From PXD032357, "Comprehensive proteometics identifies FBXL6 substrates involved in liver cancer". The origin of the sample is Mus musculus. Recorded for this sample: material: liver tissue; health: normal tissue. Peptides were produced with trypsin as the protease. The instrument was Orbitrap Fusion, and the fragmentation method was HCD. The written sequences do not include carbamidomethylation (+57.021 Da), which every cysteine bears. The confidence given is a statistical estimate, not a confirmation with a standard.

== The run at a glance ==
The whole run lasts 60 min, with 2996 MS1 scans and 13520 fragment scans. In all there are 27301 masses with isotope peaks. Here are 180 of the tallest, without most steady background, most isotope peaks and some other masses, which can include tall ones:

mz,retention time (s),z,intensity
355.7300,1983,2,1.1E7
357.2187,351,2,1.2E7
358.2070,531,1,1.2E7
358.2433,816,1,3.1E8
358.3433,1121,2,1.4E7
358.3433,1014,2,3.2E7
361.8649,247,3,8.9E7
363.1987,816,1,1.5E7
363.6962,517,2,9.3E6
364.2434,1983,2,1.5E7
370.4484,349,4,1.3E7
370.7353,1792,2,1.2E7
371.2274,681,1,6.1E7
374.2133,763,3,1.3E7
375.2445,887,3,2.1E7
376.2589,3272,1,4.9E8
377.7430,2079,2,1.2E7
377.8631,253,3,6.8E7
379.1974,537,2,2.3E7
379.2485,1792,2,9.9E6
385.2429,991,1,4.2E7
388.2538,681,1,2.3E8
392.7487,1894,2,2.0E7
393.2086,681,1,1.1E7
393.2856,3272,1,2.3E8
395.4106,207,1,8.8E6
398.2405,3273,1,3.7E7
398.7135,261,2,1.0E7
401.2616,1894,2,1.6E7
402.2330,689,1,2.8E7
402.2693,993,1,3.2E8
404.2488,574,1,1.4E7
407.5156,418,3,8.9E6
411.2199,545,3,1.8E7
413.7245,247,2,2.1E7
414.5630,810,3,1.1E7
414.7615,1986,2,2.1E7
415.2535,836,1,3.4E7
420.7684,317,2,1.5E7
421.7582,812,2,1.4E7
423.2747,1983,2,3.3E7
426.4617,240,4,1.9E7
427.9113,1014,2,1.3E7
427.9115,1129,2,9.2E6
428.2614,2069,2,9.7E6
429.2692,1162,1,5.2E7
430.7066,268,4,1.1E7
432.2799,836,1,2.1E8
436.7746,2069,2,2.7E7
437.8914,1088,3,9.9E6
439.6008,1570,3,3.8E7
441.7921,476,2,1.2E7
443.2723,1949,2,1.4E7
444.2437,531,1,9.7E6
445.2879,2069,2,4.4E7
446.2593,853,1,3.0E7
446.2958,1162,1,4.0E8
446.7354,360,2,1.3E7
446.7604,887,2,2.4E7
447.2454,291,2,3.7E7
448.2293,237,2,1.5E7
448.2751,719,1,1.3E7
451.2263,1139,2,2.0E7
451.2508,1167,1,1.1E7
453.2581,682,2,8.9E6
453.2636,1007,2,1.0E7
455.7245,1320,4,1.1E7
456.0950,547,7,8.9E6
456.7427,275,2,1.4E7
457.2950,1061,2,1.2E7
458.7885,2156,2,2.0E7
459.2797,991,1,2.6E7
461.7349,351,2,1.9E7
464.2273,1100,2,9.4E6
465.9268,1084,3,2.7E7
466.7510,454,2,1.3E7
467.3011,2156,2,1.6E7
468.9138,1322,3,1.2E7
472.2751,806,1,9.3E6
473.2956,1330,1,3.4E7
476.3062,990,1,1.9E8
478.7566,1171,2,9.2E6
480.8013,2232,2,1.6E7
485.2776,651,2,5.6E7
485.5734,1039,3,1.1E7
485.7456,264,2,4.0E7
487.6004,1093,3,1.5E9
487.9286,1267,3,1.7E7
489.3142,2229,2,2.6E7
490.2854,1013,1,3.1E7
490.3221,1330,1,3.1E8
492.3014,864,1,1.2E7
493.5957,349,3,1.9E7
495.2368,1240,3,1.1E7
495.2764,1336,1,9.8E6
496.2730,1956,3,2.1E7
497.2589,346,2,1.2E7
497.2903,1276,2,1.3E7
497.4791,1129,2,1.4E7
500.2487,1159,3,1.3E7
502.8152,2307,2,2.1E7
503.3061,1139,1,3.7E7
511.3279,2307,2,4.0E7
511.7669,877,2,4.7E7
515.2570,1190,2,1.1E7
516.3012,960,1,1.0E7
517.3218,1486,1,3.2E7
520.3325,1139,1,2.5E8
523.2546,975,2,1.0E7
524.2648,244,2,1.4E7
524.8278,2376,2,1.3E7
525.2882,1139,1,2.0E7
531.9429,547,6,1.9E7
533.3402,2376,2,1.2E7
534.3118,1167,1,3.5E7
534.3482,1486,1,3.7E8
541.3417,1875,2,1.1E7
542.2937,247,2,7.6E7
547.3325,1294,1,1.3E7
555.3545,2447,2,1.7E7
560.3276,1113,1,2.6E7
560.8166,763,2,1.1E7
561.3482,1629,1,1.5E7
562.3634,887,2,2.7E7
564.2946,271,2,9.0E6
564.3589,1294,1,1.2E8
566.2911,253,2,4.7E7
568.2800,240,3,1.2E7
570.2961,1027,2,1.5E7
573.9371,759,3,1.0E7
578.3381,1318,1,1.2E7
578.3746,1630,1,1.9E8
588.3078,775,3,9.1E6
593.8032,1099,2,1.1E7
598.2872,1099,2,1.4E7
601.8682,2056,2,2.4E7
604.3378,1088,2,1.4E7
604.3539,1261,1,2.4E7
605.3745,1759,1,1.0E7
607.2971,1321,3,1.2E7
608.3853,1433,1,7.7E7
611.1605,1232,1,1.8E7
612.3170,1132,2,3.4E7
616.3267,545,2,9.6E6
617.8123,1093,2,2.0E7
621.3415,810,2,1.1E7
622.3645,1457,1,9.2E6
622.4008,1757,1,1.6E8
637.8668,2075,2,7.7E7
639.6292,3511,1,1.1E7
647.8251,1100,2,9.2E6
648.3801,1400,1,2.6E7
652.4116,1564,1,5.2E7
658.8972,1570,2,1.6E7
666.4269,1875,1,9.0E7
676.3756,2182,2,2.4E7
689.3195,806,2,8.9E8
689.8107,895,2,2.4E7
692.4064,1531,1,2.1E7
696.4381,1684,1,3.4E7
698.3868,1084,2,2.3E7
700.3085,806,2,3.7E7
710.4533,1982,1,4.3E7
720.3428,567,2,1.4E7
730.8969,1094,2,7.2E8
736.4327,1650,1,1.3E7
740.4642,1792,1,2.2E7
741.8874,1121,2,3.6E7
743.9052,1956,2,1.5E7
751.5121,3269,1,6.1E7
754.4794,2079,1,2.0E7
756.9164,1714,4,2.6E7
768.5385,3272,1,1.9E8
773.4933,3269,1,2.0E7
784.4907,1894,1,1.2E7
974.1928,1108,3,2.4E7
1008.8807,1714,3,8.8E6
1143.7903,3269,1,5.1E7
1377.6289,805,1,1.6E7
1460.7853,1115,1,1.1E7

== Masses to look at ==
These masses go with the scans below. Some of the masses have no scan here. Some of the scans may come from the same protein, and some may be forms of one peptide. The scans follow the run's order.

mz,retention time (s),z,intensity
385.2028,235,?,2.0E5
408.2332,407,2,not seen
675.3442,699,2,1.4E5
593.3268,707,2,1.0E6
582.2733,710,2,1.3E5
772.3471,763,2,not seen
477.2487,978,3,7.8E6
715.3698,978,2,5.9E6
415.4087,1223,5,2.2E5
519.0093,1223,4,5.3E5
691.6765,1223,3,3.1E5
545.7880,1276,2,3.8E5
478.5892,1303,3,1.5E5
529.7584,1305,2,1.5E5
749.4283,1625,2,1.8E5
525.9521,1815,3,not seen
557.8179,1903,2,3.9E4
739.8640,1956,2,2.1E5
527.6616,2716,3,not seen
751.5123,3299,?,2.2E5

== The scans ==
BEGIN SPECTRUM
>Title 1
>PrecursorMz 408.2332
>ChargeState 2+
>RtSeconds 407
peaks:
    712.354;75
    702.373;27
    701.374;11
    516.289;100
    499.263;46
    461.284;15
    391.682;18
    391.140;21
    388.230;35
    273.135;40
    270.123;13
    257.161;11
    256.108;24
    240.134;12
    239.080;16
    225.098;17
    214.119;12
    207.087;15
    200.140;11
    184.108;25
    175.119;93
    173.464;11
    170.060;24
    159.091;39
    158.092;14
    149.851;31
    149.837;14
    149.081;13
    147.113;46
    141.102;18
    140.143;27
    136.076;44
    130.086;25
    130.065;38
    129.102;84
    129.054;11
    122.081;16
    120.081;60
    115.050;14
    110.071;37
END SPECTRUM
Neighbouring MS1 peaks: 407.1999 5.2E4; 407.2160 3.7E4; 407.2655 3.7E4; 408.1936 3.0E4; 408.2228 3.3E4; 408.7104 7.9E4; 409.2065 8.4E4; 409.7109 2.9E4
Candidate: LTPTEVR (0.40)
Explained peaks: 175.12 (y1) | 702.37 (y6) | 158.09 (y1-NH3) | 257.16 (y2-NH3)

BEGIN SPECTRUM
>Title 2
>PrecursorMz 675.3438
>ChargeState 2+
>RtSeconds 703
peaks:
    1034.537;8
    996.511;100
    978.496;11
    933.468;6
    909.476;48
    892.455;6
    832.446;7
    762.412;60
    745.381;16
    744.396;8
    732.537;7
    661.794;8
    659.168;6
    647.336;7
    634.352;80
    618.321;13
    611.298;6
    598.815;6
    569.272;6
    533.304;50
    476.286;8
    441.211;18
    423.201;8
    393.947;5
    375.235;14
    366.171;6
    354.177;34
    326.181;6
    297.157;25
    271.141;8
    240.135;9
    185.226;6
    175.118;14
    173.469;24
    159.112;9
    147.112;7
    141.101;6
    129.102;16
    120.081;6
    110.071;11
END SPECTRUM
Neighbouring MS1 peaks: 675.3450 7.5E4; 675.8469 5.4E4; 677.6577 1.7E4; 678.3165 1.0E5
Candidate: [Gln->pyro-Glu]-QK[GG]SFQTGTSIR (0.99)
Explained peaks: 996.51 (y9) | 634.35 (y6) | 762.41 (y7) | 533.30 (y5) | 909.48 (y8) | 354.18 (b2) | 441.21 (b3) | 745.38 (y7-NH3) | 175.12 (y1) | 375.24 (y3) | 978.50 (y9-H2O) | 476.29 (y4) | 744.40 (y7-H2O) | 423.20 (b3-H2O) | 326.18 (a2) | 892.46 (y8-NH3) | 120.08 (Imm-F)

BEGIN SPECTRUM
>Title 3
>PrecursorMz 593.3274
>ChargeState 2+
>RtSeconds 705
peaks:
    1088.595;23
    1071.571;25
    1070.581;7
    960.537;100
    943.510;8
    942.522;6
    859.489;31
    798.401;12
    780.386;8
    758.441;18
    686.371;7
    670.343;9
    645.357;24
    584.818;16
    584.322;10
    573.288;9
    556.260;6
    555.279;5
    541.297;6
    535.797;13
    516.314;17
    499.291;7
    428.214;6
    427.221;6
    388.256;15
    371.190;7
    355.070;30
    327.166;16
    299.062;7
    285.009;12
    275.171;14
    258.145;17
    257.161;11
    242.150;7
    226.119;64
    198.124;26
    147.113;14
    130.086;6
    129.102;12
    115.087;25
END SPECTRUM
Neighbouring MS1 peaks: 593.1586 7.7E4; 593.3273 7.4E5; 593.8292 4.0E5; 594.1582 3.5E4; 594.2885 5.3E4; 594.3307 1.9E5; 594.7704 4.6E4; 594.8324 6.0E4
Candidate: PQTTLEQLQK (0.99)
Explained peaks: 960.54 (y8) | 226.12 (b2) | 859.49 (y7) | 198.12 (a2) | 1071.57 (y9-NH3) | 645.36 (y5) | 1088.60 (y9) | 758.44 (y6) | 516.31 (y4) | 258.15 (y2-NH3) | 584.82 (precursor-NH3^2) | 327.17 (b3) | 388.26 (y3) | 147.11 (y1) | 275.17 (y2) | 535.80 (y9-H2O^2) | 798.40 (b7) | 129.10 (y1-H2O) | 257.16 (y2-H2O) | 584.32 (precursor-H2O^2) | 670.34 (b6) | 943.51 (y8-NH3) | 780.39 (b7-H2O) | 499.29 (y4-NH3) | 242.15 (int QL) | 371.19 (int LEQ) | 1070.58 (y9-H2O) | 130.09 (y1-NH3) | 541.30 (b5) | 942.52 (y8-H2O) | 428.21 (b4)

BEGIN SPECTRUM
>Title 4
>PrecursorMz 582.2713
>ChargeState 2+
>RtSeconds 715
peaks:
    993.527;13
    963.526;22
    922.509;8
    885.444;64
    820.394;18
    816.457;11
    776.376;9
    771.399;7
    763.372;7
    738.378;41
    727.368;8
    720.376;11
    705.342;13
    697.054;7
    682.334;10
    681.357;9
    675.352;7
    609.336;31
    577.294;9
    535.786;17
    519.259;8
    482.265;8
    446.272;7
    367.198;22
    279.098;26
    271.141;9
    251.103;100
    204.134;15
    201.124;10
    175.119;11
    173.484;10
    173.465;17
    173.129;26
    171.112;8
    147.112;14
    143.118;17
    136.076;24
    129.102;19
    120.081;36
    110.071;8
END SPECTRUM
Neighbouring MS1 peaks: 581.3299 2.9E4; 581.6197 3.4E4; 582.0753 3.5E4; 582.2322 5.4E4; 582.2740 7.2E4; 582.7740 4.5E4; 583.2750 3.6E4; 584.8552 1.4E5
Candidate: not identified

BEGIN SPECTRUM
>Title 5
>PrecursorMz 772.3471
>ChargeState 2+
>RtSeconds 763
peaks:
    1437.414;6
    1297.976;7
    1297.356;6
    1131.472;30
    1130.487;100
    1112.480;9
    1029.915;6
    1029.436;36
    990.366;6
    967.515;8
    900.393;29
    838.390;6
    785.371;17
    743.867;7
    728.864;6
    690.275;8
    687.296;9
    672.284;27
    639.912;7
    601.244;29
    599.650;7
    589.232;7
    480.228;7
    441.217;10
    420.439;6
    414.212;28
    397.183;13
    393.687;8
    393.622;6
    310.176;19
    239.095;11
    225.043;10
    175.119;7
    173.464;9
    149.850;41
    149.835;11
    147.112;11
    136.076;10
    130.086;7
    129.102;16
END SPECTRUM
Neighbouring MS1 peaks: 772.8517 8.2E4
Candidate: NGK[GG]TEDLACMYK (0.99)
Explained peaks: 1130.49 (y9) | 1029.44 (y8) | 601.24 (y4) | 900.39 (y7) | 414.21 (b3) | 672.28 (y5) | 310.18 (y2) | 785.37 (y6) | 129.10 (y1-H2O) | 397.18 (b3-NH3) | 147.11 (y1) | 136.08 (Imm-Y) | 441.22 (y3) | 1112.48 (y9-H2O) | 130.09 (y1-NH3)

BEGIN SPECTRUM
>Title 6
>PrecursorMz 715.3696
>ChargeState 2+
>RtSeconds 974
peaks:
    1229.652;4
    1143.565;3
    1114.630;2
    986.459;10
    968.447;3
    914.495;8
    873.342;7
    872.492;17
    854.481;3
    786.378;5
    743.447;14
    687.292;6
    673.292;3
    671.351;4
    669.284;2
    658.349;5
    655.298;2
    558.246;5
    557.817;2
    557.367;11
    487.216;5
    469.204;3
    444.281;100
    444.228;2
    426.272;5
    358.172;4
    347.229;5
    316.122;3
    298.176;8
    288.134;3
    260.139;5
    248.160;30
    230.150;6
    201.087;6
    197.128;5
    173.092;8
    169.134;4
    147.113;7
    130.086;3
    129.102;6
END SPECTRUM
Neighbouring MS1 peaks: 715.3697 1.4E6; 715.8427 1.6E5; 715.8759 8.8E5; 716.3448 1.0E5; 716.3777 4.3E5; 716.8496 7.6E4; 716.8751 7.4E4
Candidate: AEDK[GG]EWIPVTK (0.99)
Explained peaks: 444.28 (y4) | 248.16 (y2) | 872.49 (y7) | 743.45 (y6) | 557.37 (y5) | 986.46 (b7) | 298.18 (int PVT) | 173.09 (a2) | 147.11 (y1) | 201.09 (b2) | 129.10 (y1-H2O) | 230.15 (y2-H2O) | 687.29 (b5) | 487.22 (int EDK[GG]) | 197.13 (int PV) | 426.27 (y4-H2O) | 347.23 (y3) | 358.17 (int DK[GG]) | 671.35 (int K[GG]EWI) | 169.13 (int PV-CO) | 1229.65 (y9) | 673.29 (int DK[GG]EW) | 130.09 (y1-NH3) | 854.48 (y7-H2O) | 469.20 (int EDK[GG]-H2O) | 968.45 (b7-H2O) | 669.28 (b5-H2O) | 557.82 (y8^2) | 1114.63 (y8)

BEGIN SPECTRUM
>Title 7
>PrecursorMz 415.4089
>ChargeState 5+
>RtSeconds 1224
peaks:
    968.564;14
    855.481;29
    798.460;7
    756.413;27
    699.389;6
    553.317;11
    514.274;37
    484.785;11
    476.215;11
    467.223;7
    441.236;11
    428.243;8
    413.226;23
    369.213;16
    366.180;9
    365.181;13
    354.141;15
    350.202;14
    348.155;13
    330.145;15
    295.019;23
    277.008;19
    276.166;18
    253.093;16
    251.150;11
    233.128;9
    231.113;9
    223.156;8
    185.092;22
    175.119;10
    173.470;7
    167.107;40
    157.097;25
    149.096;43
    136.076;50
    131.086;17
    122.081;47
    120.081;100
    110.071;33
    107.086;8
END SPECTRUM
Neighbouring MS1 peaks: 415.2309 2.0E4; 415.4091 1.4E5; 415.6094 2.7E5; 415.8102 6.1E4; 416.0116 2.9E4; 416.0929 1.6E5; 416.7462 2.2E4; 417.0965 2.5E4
Candidate: SPYQEFTDHLVK[GG]THTR (0.99)
Explained peaks: 120.08 (Imm-F) | 136.08 (Imm-Y) | 514.27 (y4) | 110.07 (Imm-H) | 855.48 (y6) | 756.41 (y5) | 157.10 (a2) | 413.23 (y3) | 185.09 (b2) | 276.17 (y2) | 369.21 (y8^3) | 253.09 (int DH) | 330.15 (b3-H2O) | 354.14 (int TDH) | 968.56 (y7) | 348.16 (b3) | 441.24 (y10^3) | 553.32 (y8^2) | 476.22 (b4) | 484.79 (y7^2) | 251.15 (int HL) | 175.12 (y1) | 366.18 (int DHL) | 428.24 (y6^2) | 223.16 (int HL-CO) | 467.22 (int TDHL)

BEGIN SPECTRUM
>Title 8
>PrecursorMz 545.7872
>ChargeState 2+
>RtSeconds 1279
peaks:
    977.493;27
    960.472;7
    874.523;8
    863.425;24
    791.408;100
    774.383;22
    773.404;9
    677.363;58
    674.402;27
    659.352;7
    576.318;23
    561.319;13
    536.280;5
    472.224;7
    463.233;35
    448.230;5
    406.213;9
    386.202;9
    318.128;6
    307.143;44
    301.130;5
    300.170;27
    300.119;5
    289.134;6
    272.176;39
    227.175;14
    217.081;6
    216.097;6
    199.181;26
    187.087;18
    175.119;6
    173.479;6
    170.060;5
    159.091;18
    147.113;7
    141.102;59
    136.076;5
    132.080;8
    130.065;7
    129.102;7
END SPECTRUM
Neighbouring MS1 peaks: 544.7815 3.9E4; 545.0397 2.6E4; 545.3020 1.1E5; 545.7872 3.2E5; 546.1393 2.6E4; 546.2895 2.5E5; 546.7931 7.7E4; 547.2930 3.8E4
Candidate: LWNTLGVCK (0.99)
Explained peaks: 791.41 (y7) | 677.36 (y6) | 307.14 (y2) | 272.18 (a2) | 463.23 (y4) | 300.17 (b2) | 977.49 (y8) | 576.32 (y5) | 774.38 (y7-NH3) | 159.09 (Imm-W) | 773.40 (y7-H2O) | 386.20 (int NTLG) | 406.21 (y3) | 129.10 (y1-H2O) | 147.11 (y1) | 659.35 (y6-H2O) | 216.10 (int NT) | 289.13 (y2-H2O) | 301.13 (int WN)

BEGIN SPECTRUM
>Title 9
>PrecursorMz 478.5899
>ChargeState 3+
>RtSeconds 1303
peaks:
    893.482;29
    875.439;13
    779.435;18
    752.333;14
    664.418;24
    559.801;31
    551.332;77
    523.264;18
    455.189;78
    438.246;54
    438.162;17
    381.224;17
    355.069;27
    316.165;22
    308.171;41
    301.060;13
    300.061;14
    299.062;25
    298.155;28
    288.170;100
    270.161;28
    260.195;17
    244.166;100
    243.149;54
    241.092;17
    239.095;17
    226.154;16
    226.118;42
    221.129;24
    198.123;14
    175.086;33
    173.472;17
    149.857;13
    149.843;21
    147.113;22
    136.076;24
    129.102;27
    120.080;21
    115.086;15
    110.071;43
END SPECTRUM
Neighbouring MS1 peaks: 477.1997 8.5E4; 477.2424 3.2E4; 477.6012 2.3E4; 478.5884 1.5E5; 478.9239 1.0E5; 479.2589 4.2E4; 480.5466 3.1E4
Candidate: W[Oxidation]LPQNDLLGHPK (0.45); or W[Oxidation]IPQNDLLGHPK (0.25)
Explained peaks for the first candidate: 288.17 (a2) | 244.17 (y2) | 455.19 (int PQND) | 551.33 (y5) | 438.25 (y4) | 110.07 (Imm-H) | 226.12 (int PQ) | 308.17 (int LGH) | 175.09 (a1) | 559.80 (y10^2) | 893.48 (y8) | 298.16 (b2-H2O) | 129.10 (y1-H2O) | 664.42 (y6) | 316.17 (b2) | 147.11 (y1) | 779.44 (y7) | 523.26 (b4-H2O) | 381.22 (y3) | 226.15 (y2-H2O) | 752.33 (b6-H2O) | 198.12 (int PQ-CO)

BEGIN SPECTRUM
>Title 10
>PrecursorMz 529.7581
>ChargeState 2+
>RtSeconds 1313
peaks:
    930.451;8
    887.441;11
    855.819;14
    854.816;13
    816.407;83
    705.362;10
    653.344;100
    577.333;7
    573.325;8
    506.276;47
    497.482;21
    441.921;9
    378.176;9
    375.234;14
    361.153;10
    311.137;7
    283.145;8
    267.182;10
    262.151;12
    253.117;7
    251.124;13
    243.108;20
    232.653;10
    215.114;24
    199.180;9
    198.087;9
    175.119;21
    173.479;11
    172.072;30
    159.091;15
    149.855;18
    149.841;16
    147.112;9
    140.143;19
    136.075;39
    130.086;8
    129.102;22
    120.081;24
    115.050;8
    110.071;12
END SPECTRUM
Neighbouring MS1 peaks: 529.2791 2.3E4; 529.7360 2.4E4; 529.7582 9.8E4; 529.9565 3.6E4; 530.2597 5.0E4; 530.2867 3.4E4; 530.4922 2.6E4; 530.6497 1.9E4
Candidate: GGGAYFMISR (0.99)
Explained peaks: 653.34 (y5) | 816.41 (y6) | 506.28 (y4) | 136.08 (Imm-Y) | 172.07 (b3) | 120.08 (Imm-F) | 215.11 (a4) | 175.12 (y1) | 243.11 (b4) | 375.23 (y3) | 262.15 (y2) | 887.44 (y7) | 115.05 (b2) | 283.15 (int YF-CO) | 311.14 (int YF)

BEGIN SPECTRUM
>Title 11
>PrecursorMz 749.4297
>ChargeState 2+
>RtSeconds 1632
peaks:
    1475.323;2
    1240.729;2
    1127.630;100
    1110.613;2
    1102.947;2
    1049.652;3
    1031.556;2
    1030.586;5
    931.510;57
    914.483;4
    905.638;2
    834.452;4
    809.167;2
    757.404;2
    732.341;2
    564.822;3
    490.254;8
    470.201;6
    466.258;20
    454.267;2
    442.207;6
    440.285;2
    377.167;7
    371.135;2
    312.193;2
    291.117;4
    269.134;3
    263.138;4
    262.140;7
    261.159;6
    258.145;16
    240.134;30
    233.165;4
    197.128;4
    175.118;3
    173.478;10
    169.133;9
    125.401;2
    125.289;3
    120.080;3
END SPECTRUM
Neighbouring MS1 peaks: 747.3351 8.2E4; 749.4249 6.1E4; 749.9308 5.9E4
Candidate: GSLLPVPGK[GG]NFVR (0.99)
Explained peaks: 1127.63 (y9) | 931.51 (y7) | 240.13 (b3-H2O) | 466.26 (y7^2) | 258.15 (b3) | 169.13 (int PV-CO) | 1030.59 (y8) | 834.45 (y6) | 197.13 (int PV) | 914.48 (y7-NH3) | 120.08 (Imm-F) | 175.12 (y1) | 1110.61 (y9-NH3) | 757.40 (int PGK[GG]NFV) | 1240.73 (y10)

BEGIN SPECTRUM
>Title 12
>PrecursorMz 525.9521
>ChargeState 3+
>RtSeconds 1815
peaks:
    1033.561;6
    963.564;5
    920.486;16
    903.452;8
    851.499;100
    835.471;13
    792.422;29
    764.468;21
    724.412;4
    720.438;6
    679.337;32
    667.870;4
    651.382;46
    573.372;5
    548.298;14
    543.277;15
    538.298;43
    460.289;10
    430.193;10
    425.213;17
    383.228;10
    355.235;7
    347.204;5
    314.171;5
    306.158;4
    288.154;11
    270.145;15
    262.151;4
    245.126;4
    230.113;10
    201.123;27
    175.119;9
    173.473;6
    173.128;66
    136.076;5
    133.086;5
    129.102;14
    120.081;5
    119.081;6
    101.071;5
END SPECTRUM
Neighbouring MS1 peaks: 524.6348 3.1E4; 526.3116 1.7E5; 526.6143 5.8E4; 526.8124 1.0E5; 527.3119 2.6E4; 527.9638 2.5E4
Candidate: TQEAIIQIMK[GG]MR (0.99)
Explained peaks: 679.34 (y4) | 792.42 (y5) | 920.49 (y6) | 543.28 (b5) | 548.30 (y3) | 230.11 (b2) | 430.19 (b4) | 175.12 (y1) | 903.45 (y6-NH3) | 355.24 (int IIQ) | 1033.56 (y7) | 101.07 (Imm-Q) | 314.17 (int EAI) | 306.16 (y2)

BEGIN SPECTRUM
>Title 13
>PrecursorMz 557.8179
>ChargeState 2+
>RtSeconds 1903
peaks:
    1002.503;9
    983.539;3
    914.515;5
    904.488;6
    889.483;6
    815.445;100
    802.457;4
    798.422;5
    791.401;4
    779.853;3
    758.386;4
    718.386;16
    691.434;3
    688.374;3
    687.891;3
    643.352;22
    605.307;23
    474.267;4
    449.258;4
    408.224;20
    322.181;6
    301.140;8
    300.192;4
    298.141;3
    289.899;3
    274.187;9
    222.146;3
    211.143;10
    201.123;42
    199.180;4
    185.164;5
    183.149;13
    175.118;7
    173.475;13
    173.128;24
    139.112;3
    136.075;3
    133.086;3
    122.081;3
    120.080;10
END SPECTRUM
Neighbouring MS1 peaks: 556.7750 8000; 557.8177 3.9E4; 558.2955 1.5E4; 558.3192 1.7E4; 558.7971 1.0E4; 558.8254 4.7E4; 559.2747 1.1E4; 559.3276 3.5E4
Candidate: SLVPLMAEVR (0.99)
Explained peaks: 815.45 (y7) | 201.12 (b2) | 173.13 (a2) | 605.31 (y5) | 408.22 (y7^2) | 718.39 (y6) | 183.15 (int PL-CO) | 211.14 (int PL) | 274.19 (y2) | 175.12 (y1) | 914.52 (y8) | 798.42 (y7-NH3) | 474.27 (y4) | 300.19 (b3)

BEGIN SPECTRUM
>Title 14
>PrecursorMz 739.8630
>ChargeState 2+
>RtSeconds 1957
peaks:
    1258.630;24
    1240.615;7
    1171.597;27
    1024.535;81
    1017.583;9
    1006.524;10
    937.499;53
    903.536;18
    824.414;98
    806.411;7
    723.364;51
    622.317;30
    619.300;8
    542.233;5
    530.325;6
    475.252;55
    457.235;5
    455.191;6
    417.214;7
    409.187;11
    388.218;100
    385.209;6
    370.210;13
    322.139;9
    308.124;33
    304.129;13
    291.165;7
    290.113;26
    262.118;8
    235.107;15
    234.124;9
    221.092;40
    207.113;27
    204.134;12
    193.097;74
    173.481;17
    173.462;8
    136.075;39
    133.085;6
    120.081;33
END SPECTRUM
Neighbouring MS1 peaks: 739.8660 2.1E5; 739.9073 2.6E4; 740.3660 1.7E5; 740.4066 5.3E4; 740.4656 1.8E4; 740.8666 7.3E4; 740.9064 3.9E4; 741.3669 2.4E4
Candidate: GYSFSLTTFSPSGK (0.99)
Explained peaks: 388.22 (y4) | 824.41 (y8) | 1024.54 (y10) | 193.10 (a2) | 475.25 (y5) | 937.50 (y9) | 723.36 (y7) | 221.09 (b2) | 136.08 (Imm-Y) | 120.08 (Imm-F) | 308.12 (b3) | 622.32 (y6) | 1171.60 (y11) | 207.11 (int SF-CO) | 290.11 (b3-H2O) | 1258.63 (y12) | 235.11 (int SF) | 304.13 (int SFS-H2O) | 370.21 (y4-H2O) | 204.13 (y2) | 1006.52 (y10-H2O) | 322.14 (int SFS) | 291.17 (y3) | 1240.62 (y12-H2O) | 806.41 (y8-H2O) | 455.19 (b4) | 457.24 (y5-H2O)

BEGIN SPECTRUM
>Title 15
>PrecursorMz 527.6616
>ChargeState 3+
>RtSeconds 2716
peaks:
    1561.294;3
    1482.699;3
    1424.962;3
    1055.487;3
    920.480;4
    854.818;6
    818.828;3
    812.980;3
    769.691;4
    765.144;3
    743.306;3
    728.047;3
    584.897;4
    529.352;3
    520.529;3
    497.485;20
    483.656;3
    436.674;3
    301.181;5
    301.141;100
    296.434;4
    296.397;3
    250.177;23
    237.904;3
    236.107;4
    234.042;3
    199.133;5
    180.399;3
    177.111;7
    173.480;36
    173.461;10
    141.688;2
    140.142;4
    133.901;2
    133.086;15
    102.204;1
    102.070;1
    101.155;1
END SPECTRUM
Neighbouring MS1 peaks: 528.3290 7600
Candidate: no confident match

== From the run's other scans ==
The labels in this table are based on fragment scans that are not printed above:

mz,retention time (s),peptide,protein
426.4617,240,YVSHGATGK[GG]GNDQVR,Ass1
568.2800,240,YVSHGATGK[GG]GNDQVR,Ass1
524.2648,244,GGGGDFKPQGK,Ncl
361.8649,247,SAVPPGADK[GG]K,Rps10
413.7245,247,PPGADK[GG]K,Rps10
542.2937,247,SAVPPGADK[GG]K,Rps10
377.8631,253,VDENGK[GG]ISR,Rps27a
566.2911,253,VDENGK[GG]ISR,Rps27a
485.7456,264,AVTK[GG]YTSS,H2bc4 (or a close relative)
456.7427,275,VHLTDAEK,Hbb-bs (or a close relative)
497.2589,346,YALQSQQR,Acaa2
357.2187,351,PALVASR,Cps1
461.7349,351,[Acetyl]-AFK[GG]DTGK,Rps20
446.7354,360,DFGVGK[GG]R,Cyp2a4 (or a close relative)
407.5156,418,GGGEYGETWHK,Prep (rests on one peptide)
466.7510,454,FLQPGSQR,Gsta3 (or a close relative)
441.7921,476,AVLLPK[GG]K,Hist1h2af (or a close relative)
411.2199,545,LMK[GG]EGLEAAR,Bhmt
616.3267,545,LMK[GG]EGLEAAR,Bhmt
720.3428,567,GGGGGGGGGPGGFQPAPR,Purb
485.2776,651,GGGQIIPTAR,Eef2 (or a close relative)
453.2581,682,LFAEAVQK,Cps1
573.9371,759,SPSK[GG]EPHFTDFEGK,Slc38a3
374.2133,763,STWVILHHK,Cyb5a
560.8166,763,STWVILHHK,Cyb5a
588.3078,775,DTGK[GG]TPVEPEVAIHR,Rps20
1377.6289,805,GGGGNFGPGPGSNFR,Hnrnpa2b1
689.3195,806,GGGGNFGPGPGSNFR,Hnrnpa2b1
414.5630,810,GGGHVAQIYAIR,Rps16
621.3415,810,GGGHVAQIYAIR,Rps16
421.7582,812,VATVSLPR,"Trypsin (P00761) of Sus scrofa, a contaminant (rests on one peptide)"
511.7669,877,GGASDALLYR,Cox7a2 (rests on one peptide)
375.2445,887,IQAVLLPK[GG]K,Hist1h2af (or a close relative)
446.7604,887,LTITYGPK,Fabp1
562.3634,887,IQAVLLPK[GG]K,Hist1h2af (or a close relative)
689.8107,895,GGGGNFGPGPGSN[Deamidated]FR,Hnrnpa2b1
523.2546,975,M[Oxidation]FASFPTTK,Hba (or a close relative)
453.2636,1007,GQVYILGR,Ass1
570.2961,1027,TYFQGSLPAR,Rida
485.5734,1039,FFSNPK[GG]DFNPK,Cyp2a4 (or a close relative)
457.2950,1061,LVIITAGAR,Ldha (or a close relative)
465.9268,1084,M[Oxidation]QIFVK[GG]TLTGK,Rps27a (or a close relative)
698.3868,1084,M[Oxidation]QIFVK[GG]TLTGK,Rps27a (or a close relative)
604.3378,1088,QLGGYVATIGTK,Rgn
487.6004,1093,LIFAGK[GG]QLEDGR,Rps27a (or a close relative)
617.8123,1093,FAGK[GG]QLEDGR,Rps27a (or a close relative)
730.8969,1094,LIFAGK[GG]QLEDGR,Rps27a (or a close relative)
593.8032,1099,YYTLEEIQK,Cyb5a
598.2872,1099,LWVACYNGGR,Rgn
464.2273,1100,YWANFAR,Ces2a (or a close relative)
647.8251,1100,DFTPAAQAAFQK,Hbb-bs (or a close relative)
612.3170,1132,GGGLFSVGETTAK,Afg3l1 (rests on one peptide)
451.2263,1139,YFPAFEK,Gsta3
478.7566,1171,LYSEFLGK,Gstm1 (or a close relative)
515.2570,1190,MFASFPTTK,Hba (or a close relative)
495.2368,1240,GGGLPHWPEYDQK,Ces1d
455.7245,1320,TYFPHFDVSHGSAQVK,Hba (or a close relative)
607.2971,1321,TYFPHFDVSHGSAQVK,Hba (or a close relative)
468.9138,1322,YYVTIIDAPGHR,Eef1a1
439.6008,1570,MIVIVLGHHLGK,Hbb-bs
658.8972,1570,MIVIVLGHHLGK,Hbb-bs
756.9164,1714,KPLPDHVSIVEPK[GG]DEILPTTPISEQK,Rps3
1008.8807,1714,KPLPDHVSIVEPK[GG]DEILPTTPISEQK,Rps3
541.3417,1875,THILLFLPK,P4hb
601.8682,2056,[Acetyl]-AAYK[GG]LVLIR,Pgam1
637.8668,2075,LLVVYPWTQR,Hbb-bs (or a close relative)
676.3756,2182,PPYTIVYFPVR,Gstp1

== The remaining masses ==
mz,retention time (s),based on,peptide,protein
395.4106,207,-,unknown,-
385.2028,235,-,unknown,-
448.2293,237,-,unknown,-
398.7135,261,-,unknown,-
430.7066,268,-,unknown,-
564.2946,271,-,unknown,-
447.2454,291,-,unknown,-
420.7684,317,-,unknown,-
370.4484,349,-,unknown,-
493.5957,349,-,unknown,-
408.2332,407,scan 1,LTPTEVR (only a guess),"Psma2, if the peptide is right"
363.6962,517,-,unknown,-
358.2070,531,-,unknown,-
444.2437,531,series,"likely a PEG-type polymer or detergent, one of a series with steps of C2H4O",-
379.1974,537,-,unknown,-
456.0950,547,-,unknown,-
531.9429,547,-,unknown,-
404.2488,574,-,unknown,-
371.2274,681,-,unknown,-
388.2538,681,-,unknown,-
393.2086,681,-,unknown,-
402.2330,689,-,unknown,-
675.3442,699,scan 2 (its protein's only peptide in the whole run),[Gln->pyro-Glu]-QK[GG]SFQTGTSIR,Sec24a (rests on one peptide)
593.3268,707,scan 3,PQTTLEQLQK,Acaa2
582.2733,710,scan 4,unknown,-
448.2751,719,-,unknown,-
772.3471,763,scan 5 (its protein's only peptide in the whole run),NGK[GG]TEDLACMYK,Cul3 (rests on one peptide)
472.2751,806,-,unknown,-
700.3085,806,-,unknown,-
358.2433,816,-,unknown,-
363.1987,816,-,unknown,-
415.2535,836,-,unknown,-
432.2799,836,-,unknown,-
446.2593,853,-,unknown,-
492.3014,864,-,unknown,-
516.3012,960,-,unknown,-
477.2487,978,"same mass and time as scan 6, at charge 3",AEDK[GG]EWIPVTK,Rps2
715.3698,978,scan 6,AEDK[GG]EWIPVTK,Rps2
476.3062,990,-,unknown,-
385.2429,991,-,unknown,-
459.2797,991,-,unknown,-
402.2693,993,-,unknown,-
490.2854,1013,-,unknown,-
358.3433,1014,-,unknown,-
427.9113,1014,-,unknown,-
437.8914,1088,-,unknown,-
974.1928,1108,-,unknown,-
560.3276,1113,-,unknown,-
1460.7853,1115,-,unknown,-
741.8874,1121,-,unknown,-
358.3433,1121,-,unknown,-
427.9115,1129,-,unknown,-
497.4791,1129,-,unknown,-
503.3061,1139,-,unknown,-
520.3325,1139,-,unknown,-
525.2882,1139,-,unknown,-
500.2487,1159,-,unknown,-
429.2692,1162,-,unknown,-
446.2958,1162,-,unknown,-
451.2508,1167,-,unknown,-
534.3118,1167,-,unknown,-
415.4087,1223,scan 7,SPYQEFTDHLVK[GG]THTR,Rps2
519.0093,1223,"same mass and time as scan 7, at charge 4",SPYQEFTDHLVK[GG]THTR,Rps2
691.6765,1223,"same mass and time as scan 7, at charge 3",SPYQEFTDHLVK[GG]THTR,Rps2
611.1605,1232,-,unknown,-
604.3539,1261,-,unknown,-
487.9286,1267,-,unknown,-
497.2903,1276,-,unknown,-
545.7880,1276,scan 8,LWNTLGVCK,Rack1
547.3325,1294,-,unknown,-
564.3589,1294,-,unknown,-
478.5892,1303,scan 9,W[Oxidation]LPQNDLLGHPK (only a guess),"Ugt1a1 (or a close relative), if the peptide is right"
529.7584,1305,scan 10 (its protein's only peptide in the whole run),GGGAYFMISR,Slc12a9 (rests on one peptide)
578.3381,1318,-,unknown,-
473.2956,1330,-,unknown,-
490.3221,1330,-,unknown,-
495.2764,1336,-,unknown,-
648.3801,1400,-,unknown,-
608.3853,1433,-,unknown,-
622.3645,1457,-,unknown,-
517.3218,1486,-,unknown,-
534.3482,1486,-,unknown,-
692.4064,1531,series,"likely a PEG-type polymer or detergent, one of a series with steps of C2H4O",-
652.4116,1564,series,"likely a PEG-type polymer or detergent, one of a series with steps of C2H4O",-
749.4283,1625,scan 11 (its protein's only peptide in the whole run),GSLLPVPGK[GG]NFVR,Yipf1 (rests on one peptide)
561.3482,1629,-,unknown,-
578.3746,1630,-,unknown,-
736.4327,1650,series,"likely a PEG-type polymer or detergent, one of a series with steps of C2H4O",-
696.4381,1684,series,"likely a PEG-type polymer or detergent, one of a series with steps of C2H4O",-
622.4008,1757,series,"likely a PEG-type polymer or detergent, one of a series with steps of C2H4O",-
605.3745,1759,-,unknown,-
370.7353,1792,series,"likely a PEG-type polymer or detergent, one of a series with steps of C2H4O",-
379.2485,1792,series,"likely a PEG-type polymer or detergent, one of a series with steps of C2H4O",-
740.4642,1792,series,"likely a PEG-type polymer or detergent, one of a series with steps of C2H4O",-
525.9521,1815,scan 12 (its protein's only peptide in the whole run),TQEAIIQIMK[GG]MR,Cul5 (rests on one peptide)
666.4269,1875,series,"likely a PEG-type polymer or detergent, one of a series with steps of C2H4O",-
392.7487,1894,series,"likely a PEG-type polymer or detergent, one of a series with steps of C2H4O",-
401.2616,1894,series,"likely a PEG-type polymer or detergent, one of a series with steps of C2H4O",-
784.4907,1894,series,"likely a PEG-type polymer or detergent, one of a series with steps of C2H4O",-
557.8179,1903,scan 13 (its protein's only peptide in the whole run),SLVPLMAEVR,Agmat (rests on one peptide)
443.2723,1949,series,"likely a PEG-type polymer or detergent, one of a series with steps of C2H4O",-
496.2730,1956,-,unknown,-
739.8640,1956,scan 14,GYSFSLTTFSPSGK,Psma2
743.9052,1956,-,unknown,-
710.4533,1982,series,"likely a PEG-type polymer or detergent, one of a series with steps of C2H4O",-
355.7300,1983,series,"likely a PEG-type polymer or detergent, one of a series with steps of C2H4O",-
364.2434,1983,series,"likely a PEG-type polymer or detergent, one of a series with steps of C2H4O",-
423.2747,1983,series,"likely a PEG-type polymer or detergent, one of a series with steps of C2H4O",-
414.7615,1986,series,"likely a PEG-type polymer or detergent, one of a series with steps of C2H4O",-
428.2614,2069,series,"likely a PEG-type polymer or detergent, one of a series with steps of C2H4O",-
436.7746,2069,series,"likely a PEG-type polymer or detergent, one of a series with steps of C2H4O",-
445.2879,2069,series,"likely a PEG-type polymer or detergent, one of a series with steps of C2H4O",-
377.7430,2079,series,"likely a PEG-type polymer or detergent, one of a series with steps of C2H4O",-
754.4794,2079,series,"likely a PEG-type polymer or detergent, one of a series with steps of C2H4O",-
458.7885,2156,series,"likely a PEG-type polymer or detergent, one of a series with steps of C2H4O",-
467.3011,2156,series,"likely a PEG-type polymer or detergent, one of a series with steps of C2H4O",-
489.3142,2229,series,"likely a PEG-type polymer or detergent, one of a series with steps of C2H4O",-
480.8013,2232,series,"likely a PEG-type polymer or detergent, one of a series with steps of C2H4O",-
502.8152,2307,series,"likely a PEG-type polymer or detergent, one of a series with steps of C2H4O",-
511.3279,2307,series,"likely a PEG-type polymer or detergent, one of a series with steps of C2H4O",-
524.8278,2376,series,"likely a PEG-type polymer or detergent, one of a series with steps of C2H4O",-
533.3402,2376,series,"likely a PEG-type polymer or detergent, one of a series with steps of C2H4O",-
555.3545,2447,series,"likely a PEG-type polymer or detergent, one of a series with steps of C2H4O",-
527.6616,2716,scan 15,unknown,-
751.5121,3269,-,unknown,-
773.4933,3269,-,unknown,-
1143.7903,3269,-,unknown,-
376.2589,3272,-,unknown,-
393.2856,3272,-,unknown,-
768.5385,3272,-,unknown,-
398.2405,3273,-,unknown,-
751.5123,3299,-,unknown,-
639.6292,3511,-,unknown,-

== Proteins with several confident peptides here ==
- Scans 6 and 7: 2 peptides of Small ribosomal subunit protein uS5 (Rps2, P25444). These scans cover residues 55-65 and 264-279 of its 293 residues.